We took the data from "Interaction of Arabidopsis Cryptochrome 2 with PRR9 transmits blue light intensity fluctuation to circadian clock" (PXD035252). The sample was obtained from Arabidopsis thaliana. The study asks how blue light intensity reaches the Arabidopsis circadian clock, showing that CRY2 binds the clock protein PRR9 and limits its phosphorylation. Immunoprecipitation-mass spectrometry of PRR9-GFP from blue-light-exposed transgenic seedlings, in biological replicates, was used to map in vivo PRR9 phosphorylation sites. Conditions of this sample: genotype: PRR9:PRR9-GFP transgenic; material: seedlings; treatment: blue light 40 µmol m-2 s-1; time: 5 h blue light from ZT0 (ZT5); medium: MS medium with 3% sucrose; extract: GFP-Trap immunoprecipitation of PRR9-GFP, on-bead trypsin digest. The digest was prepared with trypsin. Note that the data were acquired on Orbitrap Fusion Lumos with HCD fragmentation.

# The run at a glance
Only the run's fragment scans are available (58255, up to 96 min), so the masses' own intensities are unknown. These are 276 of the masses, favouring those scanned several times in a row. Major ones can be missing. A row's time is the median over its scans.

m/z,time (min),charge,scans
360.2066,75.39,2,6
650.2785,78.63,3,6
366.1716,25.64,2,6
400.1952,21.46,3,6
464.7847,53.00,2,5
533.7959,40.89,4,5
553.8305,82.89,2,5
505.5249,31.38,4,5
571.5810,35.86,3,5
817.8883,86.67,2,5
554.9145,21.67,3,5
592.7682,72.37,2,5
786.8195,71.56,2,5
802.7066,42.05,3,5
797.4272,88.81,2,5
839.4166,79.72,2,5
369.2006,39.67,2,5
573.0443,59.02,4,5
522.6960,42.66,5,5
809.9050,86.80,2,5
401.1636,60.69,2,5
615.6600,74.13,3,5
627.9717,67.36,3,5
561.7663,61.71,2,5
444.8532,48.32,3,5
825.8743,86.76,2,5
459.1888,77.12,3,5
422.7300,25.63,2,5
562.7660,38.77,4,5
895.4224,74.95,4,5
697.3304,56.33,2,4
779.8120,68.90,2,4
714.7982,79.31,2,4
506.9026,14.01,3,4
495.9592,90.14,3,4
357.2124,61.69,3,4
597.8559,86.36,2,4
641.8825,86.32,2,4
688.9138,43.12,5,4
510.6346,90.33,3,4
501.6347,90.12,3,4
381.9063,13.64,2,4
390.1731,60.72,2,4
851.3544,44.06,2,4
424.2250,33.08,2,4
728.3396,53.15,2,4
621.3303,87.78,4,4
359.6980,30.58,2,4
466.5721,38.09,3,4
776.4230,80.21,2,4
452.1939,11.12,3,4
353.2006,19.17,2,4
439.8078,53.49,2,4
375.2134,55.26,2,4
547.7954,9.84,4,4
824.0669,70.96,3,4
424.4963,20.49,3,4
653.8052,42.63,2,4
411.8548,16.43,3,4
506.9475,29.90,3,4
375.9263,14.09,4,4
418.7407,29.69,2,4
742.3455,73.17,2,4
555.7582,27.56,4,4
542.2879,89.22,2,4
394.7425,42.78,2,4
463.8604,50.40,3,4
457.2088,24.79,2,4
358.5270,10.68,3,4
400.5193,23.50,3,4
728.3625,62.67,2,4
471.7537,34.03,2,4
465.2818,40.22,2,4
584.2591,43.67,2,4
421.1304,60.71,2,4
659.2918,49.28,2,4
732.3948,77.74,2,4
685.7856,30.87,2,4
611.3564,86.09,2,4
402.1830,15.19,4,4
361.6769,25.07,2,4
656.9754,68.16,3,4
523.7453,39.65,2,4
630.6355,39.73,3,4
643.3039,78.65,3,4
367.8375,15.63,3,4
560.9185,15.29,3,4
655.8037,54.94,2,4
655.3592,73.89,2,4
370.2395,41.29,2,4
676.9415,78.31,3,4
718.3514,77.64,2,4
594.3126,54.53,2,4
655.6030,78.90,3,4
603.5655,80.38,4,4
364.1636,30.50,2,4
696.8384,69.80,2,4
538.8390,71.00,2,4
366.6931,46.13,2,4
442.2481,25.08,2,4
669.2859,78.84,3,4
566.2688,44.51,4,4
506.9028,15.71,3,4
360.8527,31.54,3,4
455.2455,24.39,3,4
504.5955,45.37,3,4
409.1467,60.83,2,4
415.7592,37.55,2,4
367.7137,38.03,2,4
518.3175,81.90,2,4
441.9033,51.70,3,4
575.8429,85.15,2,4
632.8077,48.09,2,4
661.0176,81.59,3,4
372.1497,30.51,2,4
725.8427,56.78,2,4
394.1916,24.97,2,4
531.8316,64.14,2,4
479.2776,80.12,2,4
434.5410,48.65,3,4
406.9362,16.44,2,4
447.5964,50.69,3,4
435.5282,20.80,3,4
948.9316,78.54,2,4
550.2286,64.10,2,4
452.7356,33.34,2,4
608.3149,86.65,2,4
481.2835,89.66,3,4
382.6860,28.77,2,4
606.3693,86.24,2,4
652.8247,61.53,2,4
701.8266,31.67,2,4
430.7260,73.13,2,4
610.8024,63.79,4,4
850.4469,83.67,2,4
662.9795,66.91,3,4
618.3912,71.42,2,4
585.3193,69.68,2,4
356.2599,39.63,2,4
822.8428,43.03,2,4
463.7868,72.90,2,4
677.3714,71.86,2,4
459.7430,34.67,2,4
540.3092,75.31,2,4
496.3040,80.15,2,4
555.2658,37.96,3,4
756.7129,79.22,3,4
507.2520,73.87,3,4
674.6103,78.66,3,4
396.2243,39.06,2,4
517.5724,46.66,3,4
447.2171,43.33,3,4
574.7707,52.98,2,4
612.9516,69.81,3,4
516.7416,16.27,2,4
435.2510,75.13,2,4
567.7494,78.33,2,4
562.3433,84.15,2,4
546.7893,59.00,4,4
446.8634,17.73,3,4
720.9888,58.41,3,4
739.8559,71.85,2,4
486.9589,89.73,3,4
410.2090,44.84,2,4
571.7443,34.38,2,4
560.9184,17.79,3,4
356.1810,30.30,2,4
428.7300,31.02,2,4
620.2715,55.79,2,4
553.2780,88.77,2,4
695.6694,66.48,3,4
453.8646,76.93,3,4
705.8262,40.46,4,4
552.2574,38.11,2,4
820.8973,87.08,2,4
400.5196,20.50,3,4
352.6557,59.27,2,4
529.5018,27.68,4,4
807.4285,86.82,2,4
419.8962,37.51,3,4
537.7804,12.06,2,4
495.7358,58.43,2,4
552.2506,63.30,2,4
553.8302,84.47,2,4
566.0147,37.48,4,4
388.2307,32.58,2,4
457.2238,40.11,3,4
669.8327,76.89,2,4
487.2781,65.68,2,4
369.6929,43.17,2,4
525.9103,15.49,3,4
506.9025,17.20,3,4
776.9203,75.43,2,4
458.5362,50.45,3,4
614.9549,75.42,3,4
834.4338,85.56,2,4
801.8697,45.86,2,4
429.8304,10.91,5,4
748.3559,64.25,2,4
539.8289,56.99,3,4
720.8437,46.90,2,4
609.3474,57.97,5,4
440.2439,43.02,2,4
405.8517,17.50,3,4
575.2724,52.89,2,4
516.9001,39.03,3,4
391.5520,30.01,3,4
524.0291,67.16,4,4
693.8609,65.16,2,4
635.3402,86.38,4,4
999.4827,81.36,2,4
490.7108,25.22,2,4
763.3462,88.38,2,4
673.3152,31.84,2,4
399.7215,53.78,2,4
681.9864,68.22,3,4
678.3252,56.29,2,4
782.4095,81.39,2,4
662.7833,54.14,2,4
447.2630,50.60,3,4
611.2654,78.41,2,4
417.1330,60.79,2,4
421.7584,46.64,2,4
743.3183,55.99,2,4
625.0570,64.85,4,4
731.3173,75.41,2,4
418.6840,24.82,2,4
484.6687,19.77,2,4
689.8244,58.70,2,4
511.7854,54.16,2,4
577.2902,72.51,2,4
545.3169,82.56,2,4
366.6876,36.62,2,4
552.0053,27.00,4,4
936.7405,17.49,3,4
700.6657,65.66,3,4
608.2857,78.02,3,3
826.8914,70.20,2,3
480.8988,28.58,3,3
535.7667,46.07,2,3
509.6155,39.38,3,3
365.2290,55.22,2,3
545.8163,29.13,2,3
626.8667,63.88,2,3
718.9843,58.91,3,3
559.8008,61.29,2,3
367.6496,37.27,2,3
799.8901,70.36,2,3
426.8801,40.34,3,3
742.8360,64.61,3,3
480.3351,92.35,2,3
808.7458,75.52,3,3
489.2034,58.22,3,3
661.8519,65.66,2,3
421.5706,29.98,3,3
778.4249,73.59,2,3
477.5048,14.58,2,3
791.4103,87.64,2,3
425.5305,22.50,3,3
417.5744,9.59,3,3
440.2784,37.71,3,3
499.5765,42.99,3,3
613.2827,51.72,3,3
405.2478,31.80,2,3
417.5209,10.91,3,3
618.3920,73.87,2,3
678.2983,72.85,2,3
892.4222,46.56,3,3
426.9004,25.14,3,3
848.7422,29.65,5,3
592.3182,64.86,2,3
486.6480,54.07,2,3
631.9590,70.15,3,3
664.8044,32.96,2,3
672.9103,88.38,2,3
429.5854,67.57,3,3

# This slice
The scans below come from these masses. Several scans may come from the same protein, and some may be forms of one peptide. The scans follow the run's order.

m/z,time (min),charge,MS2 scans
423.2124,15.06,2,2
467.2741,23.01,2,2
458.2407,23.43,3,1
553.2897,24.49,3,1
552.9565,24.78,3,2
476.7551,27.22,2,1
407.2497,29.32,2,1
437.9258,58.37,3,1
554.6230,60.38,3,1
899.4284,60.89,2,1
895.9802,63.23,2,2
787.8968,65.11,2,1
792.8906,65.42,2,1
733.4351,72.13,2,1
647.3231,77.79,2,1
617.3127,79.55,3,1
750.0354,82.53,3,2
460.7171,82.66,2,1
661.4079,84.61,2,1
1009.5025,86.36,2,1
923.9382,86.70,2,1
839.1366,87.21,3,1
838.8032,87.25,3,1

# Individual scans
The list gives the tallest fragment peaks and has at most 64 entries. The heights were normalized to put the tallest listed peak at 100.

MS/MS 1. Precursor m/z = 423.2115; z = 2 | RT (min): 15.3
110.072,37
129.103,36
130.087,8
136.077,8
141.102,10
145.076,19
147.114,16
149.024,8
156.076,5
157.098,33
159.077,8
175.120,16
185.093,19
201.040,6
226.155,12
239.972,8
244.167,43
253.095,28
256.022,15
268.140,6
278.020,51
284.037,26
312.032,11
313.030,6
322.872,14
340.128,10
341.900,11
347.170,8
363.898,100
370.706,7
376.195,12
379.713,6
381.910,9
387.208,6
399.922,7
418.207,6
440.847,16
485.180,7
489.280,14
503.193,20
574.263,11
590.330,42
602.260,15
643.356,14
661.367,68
Assigned peaks:
m/z 147.11: y1
m/z 244.17: y2
m/z 253.10: b2
m/z 340.13: b3
m/z 503.19: b4
m/z 602.26: b5
m/z 129.10: y1-H2O
m/z 130.09: y1-NH3
m/z 226.16: y2-H2O
m/z 485.18: b4-H2O
m/z 574.26: a5
m/z 110.07: imm. H
m/z 136.08: imm. Y
Candidates:
- HDSYVPK 95%
Source protein: Arginine-aspartate-rich RNA binding protein-like (LUC7RL, P94088)

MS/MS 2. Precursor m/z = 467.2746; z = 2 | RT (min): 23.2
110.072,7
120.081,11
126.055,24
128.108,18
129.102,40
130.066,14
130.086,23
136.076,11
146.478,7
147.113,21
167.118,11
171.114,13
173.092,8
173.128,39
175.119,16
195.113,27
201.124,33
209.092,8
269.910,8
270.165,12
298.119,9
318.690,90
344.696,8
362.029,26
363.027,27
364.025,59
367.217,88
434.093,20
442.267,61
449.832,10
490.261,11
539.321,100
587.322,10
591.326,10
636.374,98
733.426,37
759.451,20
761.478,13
Assigned peaks:
m/z 147.11: y1
m/z 442.27: y4
m/z 539.32: y5
m/z 270.17: y5^2+
m/z 636.37: y6
m/z 318.69: y6^2+
m/z 733.43: y7
m/z 367.22: y7^2+
m/z 201.12: b2
m/z 129.10: y1-H2O
m/z 130.09: y1-NH3
m/z 173.13: a2
m/z 167.12: PP-CO internal
m/z 195.11: PP internal
m/z 587.32: PPPPPT internal
Candidates:
- VTPPPPPTK 85%
Source protein: Plant calmodulin-binding protein-like protein (At5g07820, Q9SDA2)

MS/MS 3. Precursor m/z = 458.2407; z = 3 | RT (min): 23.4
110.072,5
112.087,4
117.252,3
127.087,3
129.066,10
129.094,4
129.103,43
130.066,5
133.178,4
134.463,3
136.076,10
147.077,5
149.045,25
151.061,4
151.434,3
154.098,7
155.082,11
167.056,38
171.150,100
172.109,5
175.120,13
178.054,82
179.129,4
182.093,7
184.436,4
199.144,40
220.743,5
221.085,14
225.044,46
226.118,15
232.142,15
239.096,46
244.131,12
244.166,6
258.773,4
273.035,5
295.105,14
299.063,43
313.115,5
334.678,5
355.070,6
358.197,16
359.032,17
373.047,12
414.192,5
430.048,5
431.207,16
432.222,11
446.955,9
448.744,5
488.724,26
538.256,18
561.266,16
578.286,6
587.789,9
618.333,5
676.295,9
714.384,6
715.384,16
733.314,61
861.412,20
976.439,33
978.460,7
Assigned peaks:
m/z 175.12: y1
m/z 232.14: y2
m/z 432.22: y4
m/z 561.27: y5
m/z 676.30: y6
m/z 733.31: y7
m/z 861.41: y8
m/z 431.21: y8^2+
m/z 976.44: y9
m/z 488.72: y9^2+
m/z 538.26: y10^2+
m/z 587.79: y11^2+
m/z 199.14: b2
m/z 171.15: a2
m/z 112.09: imm. R-NH3
Candidates:
- VVVVDKGDEAEGR 99%
Source protein: Protein PHOX4 (PHOX4, F4JTI1)

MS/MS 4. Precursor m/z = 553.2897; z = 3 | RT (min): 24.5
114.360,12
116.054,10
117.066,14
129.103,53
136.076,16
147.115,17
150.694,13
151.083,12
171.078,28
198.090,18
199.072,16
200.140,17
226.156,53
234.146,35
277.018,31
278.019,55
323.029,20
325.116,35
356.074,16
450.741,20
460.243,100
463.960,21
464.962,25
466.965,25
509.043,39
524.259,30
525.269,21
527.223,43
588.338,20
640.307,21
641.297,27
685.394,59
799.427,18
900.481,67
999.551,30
Assigned peaks:
m/z 147.12: y1
m/z 234.15: y2
m/z 460.24: y4
m/z 588.34: y5
m/z 685.39: y6
m/z 799.43: y7
m/z 900.48: y8
m/z 450.74: y8^2+
m/z 999.55: y9
m/z 129.10: y1-H2O
m/z 198.09: b2-H2O
m/z 199.07: b2-NH3
m/z 527.22: b6-H2O
m/z 640.31: b7-H2O
m/z 641.30: b7-NH3
m/z 226.16: PK internal
Candidates:
- QSGSANLVTNPKPESK picked at isotope +1 99%
Source protein: Plant calmodulin-binding protein-like protein (At5g07820, Q9SDA2)

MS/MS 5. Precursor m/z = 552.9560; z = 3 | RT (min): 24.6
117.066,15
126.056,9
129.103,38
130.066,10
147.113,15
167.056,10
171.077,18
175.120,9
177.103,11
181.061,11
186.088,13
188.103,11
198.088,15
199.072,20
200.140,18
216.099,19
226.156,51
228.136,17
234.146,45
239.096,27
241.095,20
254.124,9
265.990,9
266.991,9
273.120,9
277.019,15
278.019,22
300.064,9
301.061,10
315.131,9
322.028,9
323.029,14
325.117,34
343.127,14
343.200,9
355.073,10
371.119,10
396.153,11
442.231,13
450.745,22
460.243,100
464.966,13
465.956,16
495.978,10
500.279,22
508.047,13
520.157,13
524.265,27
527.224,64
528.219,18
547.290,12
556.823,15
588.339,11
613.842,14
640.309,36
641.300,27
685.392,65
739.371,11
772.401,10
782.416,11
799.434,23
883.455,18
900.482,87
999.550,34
Assigned peaks:
m/z 147.11: y1
m/z 234.15: y2
m/z 460.24: y4
m/z 588.34: y5
m/z 685.39: y6
m/z 343.20: y6^2+
m/z 799.43: y7
m/z 900.48: y8
m/z 450.75: y8^2+
m/z 999.55: y9
m/z 500.28: y9^2+
m/z 556.82: y10^2+
m/z 613.84: y11^2+
m/z 216.10: b2
m/z 273.12: b3
m/z 129.10: y1-H2O
m/z 442.23: y4-H2O
m/z 883.46: y8-NH3
m/z 198.09: b2-H2O
m/z 199.07: b2-NH3
m/z 343.13: b4-NH3
m/z 527.22: b6-H2O
m/z 640.31: b7-H2O
m/z 739.37: b8-H2O
m/z 188.10: a2
m/z 186.09: AN internal
m/z 200.14: NL-CO internal
m/z 226.16: PK internal
m/z 228.14: NL internal
Candidates:
- QSGSANLVTNPKPESK 99%
Source protein: Plant calmodulin-binding protein-like protein (At5g07820, Q9SDA2)

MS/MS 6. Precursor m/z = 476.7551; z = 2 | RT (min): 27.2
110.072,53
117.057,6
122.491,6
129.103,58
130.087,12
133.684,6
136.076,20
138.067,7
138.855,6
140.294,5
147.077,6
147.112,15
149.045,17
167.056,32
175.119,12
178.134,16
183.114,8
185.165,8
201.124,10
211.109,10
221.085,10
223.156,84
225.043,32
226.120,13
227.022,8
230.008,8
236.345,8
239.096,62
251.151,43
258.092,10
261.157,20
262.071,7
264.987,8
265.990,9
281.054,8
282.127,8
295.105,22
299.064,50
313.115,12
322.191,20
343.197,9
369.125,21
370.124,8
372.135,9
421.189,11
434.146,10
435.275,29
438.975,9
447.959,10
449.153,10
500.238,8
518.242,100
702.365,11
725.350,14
Assigned peaks:
m/z 147.11: y1
m/z 261.16: y2
m/z 421.19: y3
m/z 518.24: y4
m/z 702.37: y6
m/z 251.15: b2
m/z 322.19: b3
m/z 435.28: b4
m/z 129.10: y1-H2O
m/z 130.09: y1-NH3
m/z 223.16: a2
m/z 372.14: PC[Carbamidomethyl]N internal
m/z 110.07: imm. H
Candidates:
- HIAIPC[Carbamidomethyl]NK 99%
Source protein: DEAD-box ATP-dependent RNA helicase 7 (RH7, Q39189)

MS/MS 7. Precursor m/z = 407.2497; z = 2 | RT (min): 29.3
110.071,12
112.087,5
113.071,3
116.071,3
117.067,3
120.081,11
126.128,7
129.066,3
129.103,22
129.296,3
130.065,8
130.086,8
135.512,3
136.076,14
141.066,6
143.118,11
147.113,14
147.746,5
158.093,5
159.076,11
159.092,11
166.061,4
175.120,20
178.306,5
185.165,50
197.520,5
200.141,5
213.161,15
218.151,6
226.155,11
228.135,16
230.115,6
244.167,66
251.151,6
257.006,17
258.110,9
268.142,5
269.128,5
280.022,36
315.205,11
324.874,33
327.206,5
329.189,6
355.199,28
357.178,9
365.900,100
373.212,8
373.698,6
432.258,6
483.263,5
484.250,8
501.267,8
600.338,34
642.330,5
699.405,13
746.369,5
Assigned peaks:
m/z 147.11: y1
m/z 244.17: y2
m/z 373.21: y3
m/z 501.27: y4
m/z 600.34: y5
m/z 699.41: y6
m/z 213.16: b2
m/z 129.10: y1-H2O
m/z 130.09: y1-NH3
m/z 226.16: y2-H2O
m/z 355.20: y3-H2O
m/z 483.26: y4-H2O
m/z 185.17: a2
m/z 327.21: VVQ internal
m/z 357.18: VQE internal
Candidates:
- IVVQEPK picked at isotope +1 99%
Source protein: Plant calmodulin-binding protein-like protein (At5g07820, Q9SDA2)

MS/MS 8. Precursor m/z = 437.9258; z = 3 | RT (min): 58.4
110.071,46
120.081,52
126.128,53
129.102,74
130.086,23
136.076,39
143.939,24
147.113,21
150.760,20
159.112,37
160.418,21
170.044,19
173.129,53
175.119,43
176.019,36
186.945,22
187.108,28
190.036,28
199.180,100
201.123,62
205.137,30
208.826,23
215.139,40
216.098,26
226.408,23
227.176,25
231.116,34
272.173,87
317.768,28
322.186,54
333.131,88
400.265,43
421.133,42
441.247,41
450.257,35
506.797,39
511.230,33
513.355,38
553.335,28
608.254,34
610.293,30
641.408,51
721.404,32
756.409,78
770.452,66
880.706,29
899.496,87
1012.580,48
Assigned peaks:
m/z 175.12: y1
m/z 272.17: y2
m/z 400.27: y3
m/z 513.36: y4
m/z 641.41: y5
m/z 770.45: y6
m/z 899.50: y7
m/z 450.26: y7^2+
m/z 1012.58: y8
m/z 506.80: y8^2+
m/z 187.11: b2
m/z 441.25: y7-H2O^2+
m/z 159.11: a2
Candidates:
- VSLLEEQIKPR 99%
Source protein: RNA cytidine acetyltransferase 1 (At1g10490, Q9XIK4)

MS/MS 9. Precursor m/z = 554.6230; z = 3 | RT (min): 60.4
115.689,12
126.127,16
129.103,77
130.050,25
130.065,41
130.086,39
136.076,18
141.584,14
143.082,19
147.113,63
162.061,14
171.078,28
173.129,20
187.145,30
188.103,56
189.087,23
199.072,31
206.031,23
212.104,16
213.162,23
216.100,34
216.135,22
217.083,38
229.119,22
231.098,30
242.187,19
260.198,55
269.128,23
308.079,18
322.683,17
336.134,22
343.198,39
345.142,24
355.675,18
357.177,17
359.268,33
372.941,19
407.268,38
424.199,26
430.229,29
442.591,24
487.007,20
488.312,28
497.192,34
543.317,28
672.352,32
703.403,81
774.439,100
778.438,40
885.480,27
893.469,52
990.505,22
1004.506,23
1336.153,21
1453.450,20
Assigned peaks:
m/z 147.11: y1
m/z 260.20: y2
m/z 359.27: y3
m/z 488.31: y4
m/z 703.40: y6
m/z 774.44: y7
m/z 990.51: y9
m/z 216.14: b2
m/z 430.23: b4
m/z 543.32: b5
m/z 672.35: b6
m/z 129.10: y1-H2O
m/z 130.09: y1-NH3
m/z 242.19: y2-H2O
m/z 343.20: y6-H2O^2+
m/z 885.48: y8-H2O
m/z 345.14: SQE internal
m/z 357.18: QEV internal
Candidates:
- SKVDLESEASQEVLK 99%
Source protein: Protein PHOX4 (PHOX4, F4JTI1)

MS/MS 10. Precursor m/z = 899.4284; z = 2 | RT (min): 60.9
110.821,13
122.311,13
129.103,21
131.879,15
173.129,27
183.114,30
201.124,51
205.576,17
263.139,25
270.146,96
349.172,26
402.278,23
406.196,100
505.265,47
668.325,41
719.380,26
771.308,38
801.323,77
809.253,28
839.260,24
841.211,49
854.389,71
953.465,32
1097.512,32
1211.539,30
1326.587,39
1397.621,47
Assigned peaks:
m/z 349.17: y3
m/z 406.20: y4
m/z 505.27: y5
m/z 668.33: y6
m/z 854.39: y8
m/z 953.47: y9
m/z 1097.51: y11
m/z 1211.54: y12
m/z 1326.59: y13
m/z 1397.62: y14
m/z 201.12: b2
m/z 129.10: y1-H2O
m/z 183.11: b2-H2O
m/z 270.15: b3-H2O
m/z 173.13: a2
m/z 263.14: YV internal
Candidates:
- LSSLADNGSVGEYVGSDK 99%
Source protein: Protein PHOX4 (PHOX4, F4JTI1)

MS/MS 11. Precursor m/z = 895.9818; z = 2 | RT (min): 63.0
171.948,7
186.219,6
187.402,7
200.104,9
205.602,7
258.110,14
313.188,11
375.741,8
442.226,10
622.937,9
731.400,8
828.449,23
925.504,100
Assigned peaks:
m/z 731.40: y7
m/z 828.45: y8
m/z 925.50: y9
m/z 313.19: b3
m/z 442.23: b4
m/z 200.10: AQ internal
m/z 258.11: QE internal
Candidates:
- LAQEVEPVPPPSLSAEK 90%
Source protein: Arginine-aspartate-rich RNA binding protein-like (LUC7RL, P94088)

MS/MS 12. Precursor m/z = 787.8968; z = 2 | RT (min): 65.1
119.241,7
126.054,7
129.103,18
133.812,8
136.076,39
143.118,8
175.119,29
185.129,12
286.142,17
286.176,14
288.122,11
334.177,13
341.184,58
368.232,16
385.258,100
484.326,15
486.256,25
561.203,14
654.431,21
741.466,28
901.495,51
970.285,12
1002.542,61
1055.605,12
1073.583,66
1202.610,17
Assigned peaks:
m/z 175.12: y1
m/z 385.26: y3
m/z 484.33: y4
m/z 654.43: y6
m/z 741.47: y7
m/z 901.50: y8
m/z 1002.54: y9
m/z 1073.58: y10
m/z 286.14: b3
m/z 368.23: y3-NH3
m/z 143.12: a2
m/z 288.12: SEA internal
Candidates:
- LGDSEATC[Carbamidomethyl]SGIVPLR 99%
Source protein: Rhamnogalacturonase A/B/Epimerase-like pectate lyase domain-containing protein (AN1_LOCUS19115, A0A654FS51)

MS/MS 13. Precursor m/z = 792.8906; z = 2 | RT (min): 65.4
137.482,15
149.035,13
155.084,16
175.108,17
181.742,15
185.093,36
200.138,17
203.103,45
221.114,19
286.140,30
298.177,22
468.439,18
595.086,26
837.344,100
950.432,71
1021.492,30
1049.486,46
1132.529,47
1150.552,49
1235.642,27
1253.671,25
Assigned peaks:
m/z 221.11: y2
m/z 837.34: b7
m/z 950.43: b8
m/z 1049.49: b9
m/z 1150.55: b10
m/z 203.10: y2-H2O
m/z 1132.53: b10-H2O
m/z 286.14: GDL internal
Candidates:
- YRDTEGDLVTITTT 90%
Source protein: Protein PHOX4 (PHOX4, F4JTI1)

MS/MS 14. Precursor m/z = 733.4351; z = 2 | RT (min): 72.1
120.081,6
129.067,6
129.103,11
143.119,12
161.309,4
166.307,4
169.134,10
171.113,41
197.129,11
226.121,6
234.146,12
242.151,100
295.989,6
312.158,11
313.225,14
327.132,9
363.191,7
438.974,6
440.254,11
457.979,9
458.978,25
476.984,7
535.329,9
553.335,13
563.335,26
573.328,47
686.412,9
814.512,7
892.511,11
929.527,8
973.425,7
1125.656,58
Assigned peaks:
m/z 234.15: y2
m/z 363.19: y3
m/z 573.33: y5
m/z 686.41: y6
m/z 814.51: y7
m/z 929.53: y8
m/z 1125.66: y10
m/z 563.34: y10^2+
m/z 171.11: b2
m/z 242.15: b3
m/z 129.10: y1-H2O
m/z 143.12: a2
m/z 169.13: VP-CO internal
m/z 197.13: VP internal
m/z 312.16: PVD internal
m/z 440.25: PVDK internal
m/z 553.34: PVDKL internal
Candidates:
- VAAVPVDKLPLESK 99%
Source protein: Large ribosomal subunit protein cL37 (PSRP5, Q9LER7)

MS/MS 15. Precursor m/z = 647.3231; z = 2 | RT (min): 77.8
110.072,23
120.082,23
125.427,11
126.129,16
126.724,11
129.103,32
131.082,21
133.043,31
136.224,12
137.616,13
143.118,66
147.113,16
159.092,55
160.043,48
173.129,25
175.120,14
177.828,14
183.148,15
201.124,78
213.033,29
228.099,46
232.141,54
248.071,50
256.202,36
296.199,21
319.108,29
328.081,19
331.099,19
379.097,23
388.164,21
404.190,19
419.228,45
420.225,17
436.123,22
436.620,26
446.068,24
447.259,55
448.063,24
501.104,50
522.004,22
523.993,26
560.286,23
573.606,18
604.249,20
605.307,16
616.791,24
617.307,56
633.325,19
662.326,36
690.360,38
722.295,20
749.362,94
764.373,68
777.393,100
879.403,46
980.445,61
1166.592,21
Assigned peaks:
m/z 175.12: y1
m/z 232.14: y2
m/z 404.19: y4
m/z 560.29: y6
m/z 617.31: y7
m/z 764.37: y8
m/z 879.40: y9
m/z 980.45: y10
m/z 201.12: b2
m/z 296.20: b3-H2O
m/z 173.13: a2
m/z 120.08: imm. F
Candidates:
- ISITDFGGVGDGR 99%
Source protein: Rhamnogalacturonase A/B/Epimerase-like pectate lyase domain-containing protein (AN1_LOCUS19115, A0A654FS51)

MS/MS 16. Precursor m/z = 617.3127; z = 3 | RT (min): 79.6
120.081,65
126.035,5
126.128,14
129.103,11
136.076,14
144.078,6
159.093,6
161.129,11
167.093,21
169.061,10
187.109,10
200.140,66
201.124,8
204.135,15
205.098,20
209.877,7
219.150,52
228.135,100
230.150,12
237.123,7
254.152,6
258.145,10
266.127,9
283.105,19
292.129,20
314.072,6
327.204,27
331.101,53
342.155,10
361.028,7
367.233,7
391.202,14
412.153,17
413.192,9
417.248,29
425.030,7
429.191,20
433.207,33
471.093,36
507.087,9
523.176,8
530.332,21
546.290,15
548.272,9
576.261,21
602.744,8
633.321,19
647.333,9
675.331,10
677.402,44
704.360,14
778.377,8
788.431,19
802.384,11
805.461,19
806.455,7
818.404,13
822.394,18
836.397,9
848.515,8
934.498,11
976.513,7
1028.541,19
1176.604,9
Assigned peaks:
m/z 204.14: y2
m/z 433.21: y5
m/z 546.29: y6
m/z 633.32: y7
m/z 704.36: y8
m/z 818.40: y9
m/z 1028.54: y11
m/z 205.10: b1
m/z 675.33: b5
m/z 822.39: b6
m/z 129.10: y1-H2O
m/z 187.11: y2-NH3
m/z 647.33: a5
m/z 228.14: IGG internal
m/z 258.15: SIG internal
m/z 120.08: imm. F
m/z 136.08: imm. Y
Candidates:
- [Carbamidomethyl]-FVYAHFPINASIGGDGK 70%
Source protein: Large ribosomal subunit protein uL6z/uL6y (RPL9B, P49209), if the peptide is right

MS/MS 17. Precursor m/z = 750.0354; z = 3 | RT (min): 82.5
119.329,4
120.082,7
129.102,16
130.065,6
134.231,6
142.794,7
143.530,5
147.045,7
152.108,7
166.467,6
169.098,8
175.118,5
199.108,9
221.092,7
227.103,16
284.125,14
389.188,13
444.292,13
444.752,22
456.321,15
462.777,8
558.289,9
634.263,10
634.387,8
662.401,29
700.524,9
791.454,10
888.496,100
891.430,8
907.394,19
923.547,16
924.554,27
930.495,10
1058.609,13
Assigned peaks:
m/z 175.12: y1
m/z 444.29: y4
m/z 662.40: y6
m/z 791.45: y7
m/z 888.50: y8
m/z 444.75: y8^2+
m/z 1058.61: y10
m/z 907.39: b8
m/z 169.10: PA internal
m/z 199.11: PE-CO internal
m/z 227.10: PE internal
m/z 284.13: PAD internal
m/z 120.08: imm. F
Candidates:
- SSVKTEDC[Carbamidomethyl]PADGLPEFALVGR 90%
Source protein: hypothetical protein (AN1_LOCUS21945, A0A654G0L5)

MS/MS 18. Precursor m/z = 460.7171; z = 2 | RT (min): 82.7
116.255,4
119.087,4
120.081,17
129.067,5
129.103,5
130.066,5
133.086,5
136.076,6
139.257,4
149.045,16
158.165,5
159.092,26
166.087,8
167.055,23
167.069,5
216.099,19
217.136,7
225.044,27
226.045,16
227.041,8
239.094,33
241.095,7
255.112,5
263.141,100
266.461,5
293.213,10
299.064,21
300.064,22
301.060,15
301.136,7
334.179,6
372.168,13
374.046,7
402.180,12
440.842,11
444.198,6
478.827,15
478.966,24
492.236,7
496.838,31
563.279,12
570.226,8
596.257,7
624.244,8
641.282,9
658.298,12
Assigned peaks:
m/z 166.09: y1
m/z 263.14: y2
m/z 334.18: y3
m/z 216.10: b2
m/z 402.18: b3
m/z 658.30: b6
m/z 372.17: NWA internal
m/z 120.08: imm. F
m/z 159.09: imm. W
Candidates:
- TNWANAPF 98%
Source protein: Xyloglucan endotransglucosylase/hydrolase protein 4 (XTH4, Q39099)

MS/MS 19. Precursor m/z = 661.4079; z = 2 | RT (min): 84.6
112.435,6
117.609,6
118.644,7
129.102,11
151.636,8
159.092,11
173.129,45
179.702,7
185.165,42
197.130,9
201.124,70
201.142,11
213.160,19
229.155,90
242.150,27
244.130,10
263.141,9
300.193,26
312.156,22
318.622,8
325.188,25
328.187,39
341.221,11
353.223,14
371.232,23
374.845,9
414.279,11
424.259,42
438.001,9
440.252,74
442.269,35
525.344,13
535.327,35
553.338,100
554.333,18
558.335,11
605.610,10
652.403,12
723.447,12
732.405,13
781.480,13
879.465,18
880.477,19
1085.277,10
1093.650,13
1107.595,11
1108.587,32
Assigned peaks:
m/z 229.16: y2
m/z 781.48: y7
m/z 201.12: b2
m/z 300.19: b3
m/z 371.23: b4
m/z 442.27: b5
m/z 1093.65: b11
m/z 353.22: b4-H2O
m/z 424.26: b5-H2O
m/z 173.13: a2
m/z 652.40: prec-H2O^2+
m/z 242.15: VAA internal
m/z 312.16: PVD internal
m/z 341.22: VVAA internal
m/z 440.25: PVDK internal
m/z 553.34: PVDKL internal
Candidates:
- TVVAAVPVDKLPL 99%
Source protein: Large ribosomal subunit protein cL37 (PSRP5, Q9LER7)

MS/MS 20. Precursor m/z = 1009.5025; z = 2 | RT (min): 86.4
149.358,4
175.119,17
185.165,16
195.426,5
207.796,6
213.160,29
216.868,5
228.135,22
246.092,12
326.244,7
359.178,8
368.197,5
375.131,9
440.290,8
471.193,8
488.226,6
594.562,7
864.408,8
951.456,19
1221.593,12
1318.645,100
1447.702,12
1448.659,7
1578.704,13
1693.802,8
Assigned peaks:
m/z 175.12: y1
m/z 951.46: y8
m/z 1221.59: y11
m/z 1318.65: y12
m/z 1447.70: y13
m/z 1578.70: y14
m/z 213.16: b2
m/z 326.24: b3
m/z 440.29: b4
m/z 185.17: a2
m/z 228.14: LN internal
m/z 246.09: NM internal
m/z 359.18: LNM internal
m/z 368.20: PGNV internal
Candidates:
- IVLNMEPGNVSANEIFDR 99%
Source protein: Protein PHOX4 (PHOX4, F4JTI1)

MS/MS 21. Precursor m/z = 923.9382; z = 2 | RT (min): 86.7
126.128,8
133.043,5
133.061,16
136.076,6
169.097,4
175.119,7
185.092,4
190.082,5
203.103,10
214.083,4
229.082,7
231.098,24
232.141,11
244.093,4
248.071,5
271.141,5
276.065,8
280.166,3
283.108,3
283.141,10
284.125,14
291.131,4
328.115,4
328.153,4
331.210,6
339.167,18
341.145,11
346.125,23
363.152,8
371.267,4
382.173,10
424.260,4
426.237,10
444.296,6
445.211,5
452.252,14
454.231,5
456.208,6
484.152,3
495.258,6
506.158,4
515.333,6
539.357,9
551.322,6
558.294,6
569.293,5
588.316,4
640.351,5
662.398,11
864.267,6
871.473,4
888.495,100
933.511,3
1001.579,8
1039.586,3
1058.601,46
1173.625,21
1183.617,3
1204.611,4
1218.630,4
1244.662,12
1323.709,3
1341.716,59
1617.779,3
Relative to scan 17, this peptide measures about 401.22 Da lighter. Recurring here: that scan's y1, y4, y6, y8 and y10.
Assigned peaks:
m/z 175.12: y1
m/z 232.14: y2
m/z 331.21: y3
m/z 444.30: y4
m/z 515.33: y5
m/z 662.40: y6
m/z 888.50: y8
m/z 1001.58: y9
m/z 1058.60: y10
m/z 1173.63: y11
m/z 1244.66: y12
m/z 1341.72: y13
m/z 231.10: b2
m/z 346.13: b3
m/z 506.16: b4
m/z 871.47: y8-NH3
m/z 1323.71: y13-H2O
m/z 328.12: b3-H2O
m/z 203.10: a2
m/z 169.10: PA internal
m/z 244.09: ADG internal
m/z 248.07: DC[Carbamidomethyl]-CO internal
m/z 276.07: DC[Carbamidomethyl] internal
m/z 284.13: PAD internal
m/z 341.15: PADG internal
m/z 445.21: PEFA internal
m/z 454.23: PADGL internal
m/z 558.29: PEFAL internal
m/z 133.04: imm. C(cam)
Candidates:
- TEDC[Carbamidomethyl]PADGLPEFALVGR 99%
Source protein: hypothetical protein (AN1_LOCUS21945, A0A654G0L5)

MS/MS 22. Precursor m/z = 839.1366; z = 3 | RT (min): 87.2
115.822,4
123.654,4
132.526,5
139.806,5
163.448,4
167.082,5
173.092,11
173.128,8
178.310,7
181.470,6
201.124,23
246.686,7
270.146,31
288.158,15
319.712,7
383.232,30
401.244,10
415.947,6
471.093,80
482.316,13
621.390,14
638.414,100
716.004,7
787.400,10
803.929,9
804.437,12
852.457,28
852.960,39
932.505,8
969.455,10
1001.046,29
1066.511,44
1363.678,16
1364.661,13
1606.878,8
Assigned peaks:
m/z 638.41: y5
m/z 319.71: y5^2+
m/z 1606.88: y15
m/z 803.93: y15^2+
m/z 852.46: y16^2+
m/z 1001.05: y19^2+
m/z 201.12: b2
m/z 288.16: b3
m/z 401.24: b4
m/z 621.39: y5-NH3
m/z 270.15: b3-H2O
m/z 383.23: b4-H2O
m/z 173.13: a2
m/z 804.44: y15^2+ M+1
m/z 852.96: y16^2+ M+1
Candidates:
- SLSLLPSLPPPSEVVTGSDPRPIR picked at isotope +1 90%
Source protein: Plant calmodulin-binding protein-like protein (At5g07820, Q9SDA2)

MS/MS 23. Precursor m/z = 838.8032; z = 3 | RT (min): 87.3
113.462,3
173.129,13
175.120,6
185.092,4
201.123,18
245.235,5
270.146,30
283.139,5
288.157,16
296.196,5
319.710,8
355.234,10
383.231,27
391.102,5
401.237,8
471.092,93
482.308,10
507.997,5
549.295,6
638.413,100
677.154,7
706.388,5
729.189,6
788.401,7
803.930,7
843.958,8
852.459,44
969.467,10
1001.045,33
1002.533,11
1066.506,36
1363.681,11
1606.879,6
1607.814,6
Assigned peaks:
m/z 175.12: y1
m/z 638.41: y5
m/z 319.71: y5^2+
m/z 1606.88: y15
m/z 803.93: y15^2+
m/z 852.46: y16^2+
m/z 1001.05: y19^2+
m/z 201.12: b2
m/z 288.16: b3
m/z 401.24: b4
m/z 843.96: y16-NH3^2+
m/z 270.15: b3-H2O
m/z 383.23: b4-H2O
m/z 173.13: a2
m/z 185.09: PS internal
Candidates:
- SLSLLPSLPPPSEVVTGSDPRPIR 90%
Source protein: Plant calmodulin-binding protein-like protein (At5g07820, Q9SDA2)

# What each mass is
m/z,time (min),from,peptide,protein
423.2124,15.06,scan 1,HDSYVPK,LUC7RL
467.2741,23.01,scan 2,VTPPPPPTK,Plant calmodulin-binding protein-like protein (Q9SDA2)
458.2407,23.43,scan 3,VVVVDKGDEAEGR,PHOX4
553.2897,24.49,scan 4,QSGSANLVTNPKPESK picked at isotope +1,Plant calmodulin-binding protein-like protein (Q9SDA2)
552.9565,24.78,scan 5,QSGSANLVTNPKPESK,Plant calmodulin-binding protein-like protein (Q9SDA2)
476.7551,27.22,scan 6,HIAIPC[Carbamidomethyl]NK,RH7
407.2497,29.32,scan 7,IVVQEPK picked at isotope +1,Plant calmodulin-binding protein-like protein (Q9SDA2)
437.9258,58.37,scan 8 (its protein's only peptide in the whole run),VSLLEEQIKPR,At1g10490 (rests on one peptide)
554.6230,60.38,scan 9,SKVDLESEASQEVLK,PHOX4
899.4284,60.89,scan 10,LSSLADNGSVGEYVGSDK,PHOX4
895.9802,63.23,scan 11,LAQEVEPVPPPSLSAEK,LUC7RL
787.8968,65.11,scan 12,LGDSEATC[Carbamidomethyl]SGIVPLR,Rhamnogalacturonase A/B/Epimerase-like pectate lyase domain-containing protein (A0A654FS51)
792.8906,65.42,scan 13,YRDTEGDLVTITTT,PHOX4
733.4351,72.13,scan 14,VAAVPVDKLPLESK,PSRP5
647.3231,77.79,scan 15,ISITDFGGVGDGR,Rhamnogalacturonase A/B/Epimerase-like pectate lyase domain-containing protein (A0A654FS51)
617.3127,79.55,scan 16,[Carbamidomethyl]-FVYAHFPINASIGGDGK (uncertain),"RPL9B, if the peptide is right"
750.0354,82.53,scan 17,SSVKTEDC[Carbamidomethyl]PADGLPEFALVGR,hypothetical protein (A0A654G0L5)
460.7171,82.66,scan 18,TNWANAPF,XTH4
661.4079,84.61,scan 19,TVVAAVPVDKLPL,PSRP5
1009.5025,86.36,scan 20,IVLNMEPGNVSANEIFDR,PHOX4
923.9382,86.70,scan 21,TEDC[Carbamidomethyl]PADGLPEFALVGR,hypothetical protein (A0A654G0L5)
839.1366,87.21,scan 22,SLSLLPSLPPPSEVVTGSDPRPIR picked at isotope +1,Plant calmodulin-binding protein-like protein (Q9SDA2)
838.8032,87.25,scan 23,SLSLLPSLPPPSEVVTGSDPRPIR,Plant calmodulin-binding protein-like protein (Q9SDA2)

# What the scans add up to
- Scans 1 and 11: 2 peptides of Arginine-aspartate-rich RNA binding protein-like (LUC7RL, P94088). These scans cover residues 78-84 and 111-127 of its 334 residues.
- Scans 2, 4, 5, 7, 22 and 23: 4 peptides of Plant calmodulin-binding protein-like protein (At5g07820, Q9SDA2). These scans cover residues 350-373, 388-403, 413-421 and 449-455 of its 561 residues.
- Scans 3, 9, 10, 13 and 20: 5 peptides of Protein PHOX4 (PHOX4, F4JTI1). These scans cover residues 150-167, 226-238, 360-373, 420-437 and 590-604 of its 782 residues.
- Scans 12 and 15: 2 peptides of Rhamnogalacturonase A/B/Epimerase-like pectate lyase domain-containing protein (AN1_LOCUS19115, A0A654FS51). These scans cover residues 21-35 and 41-53 of its 444 residues.
- Scans 14 and 19: 2 peptides of Large ribosomal subunit protein cL37 (PSRP5, Q9LER7). These scans cover residues 83-98 of its 148 residues.
- Scans 17 and 21: 2 peptides of hypothetical protein (AN1_LOCUS21945, A0A654G0L5). These scans cover residues 123-143 of its 318 residues.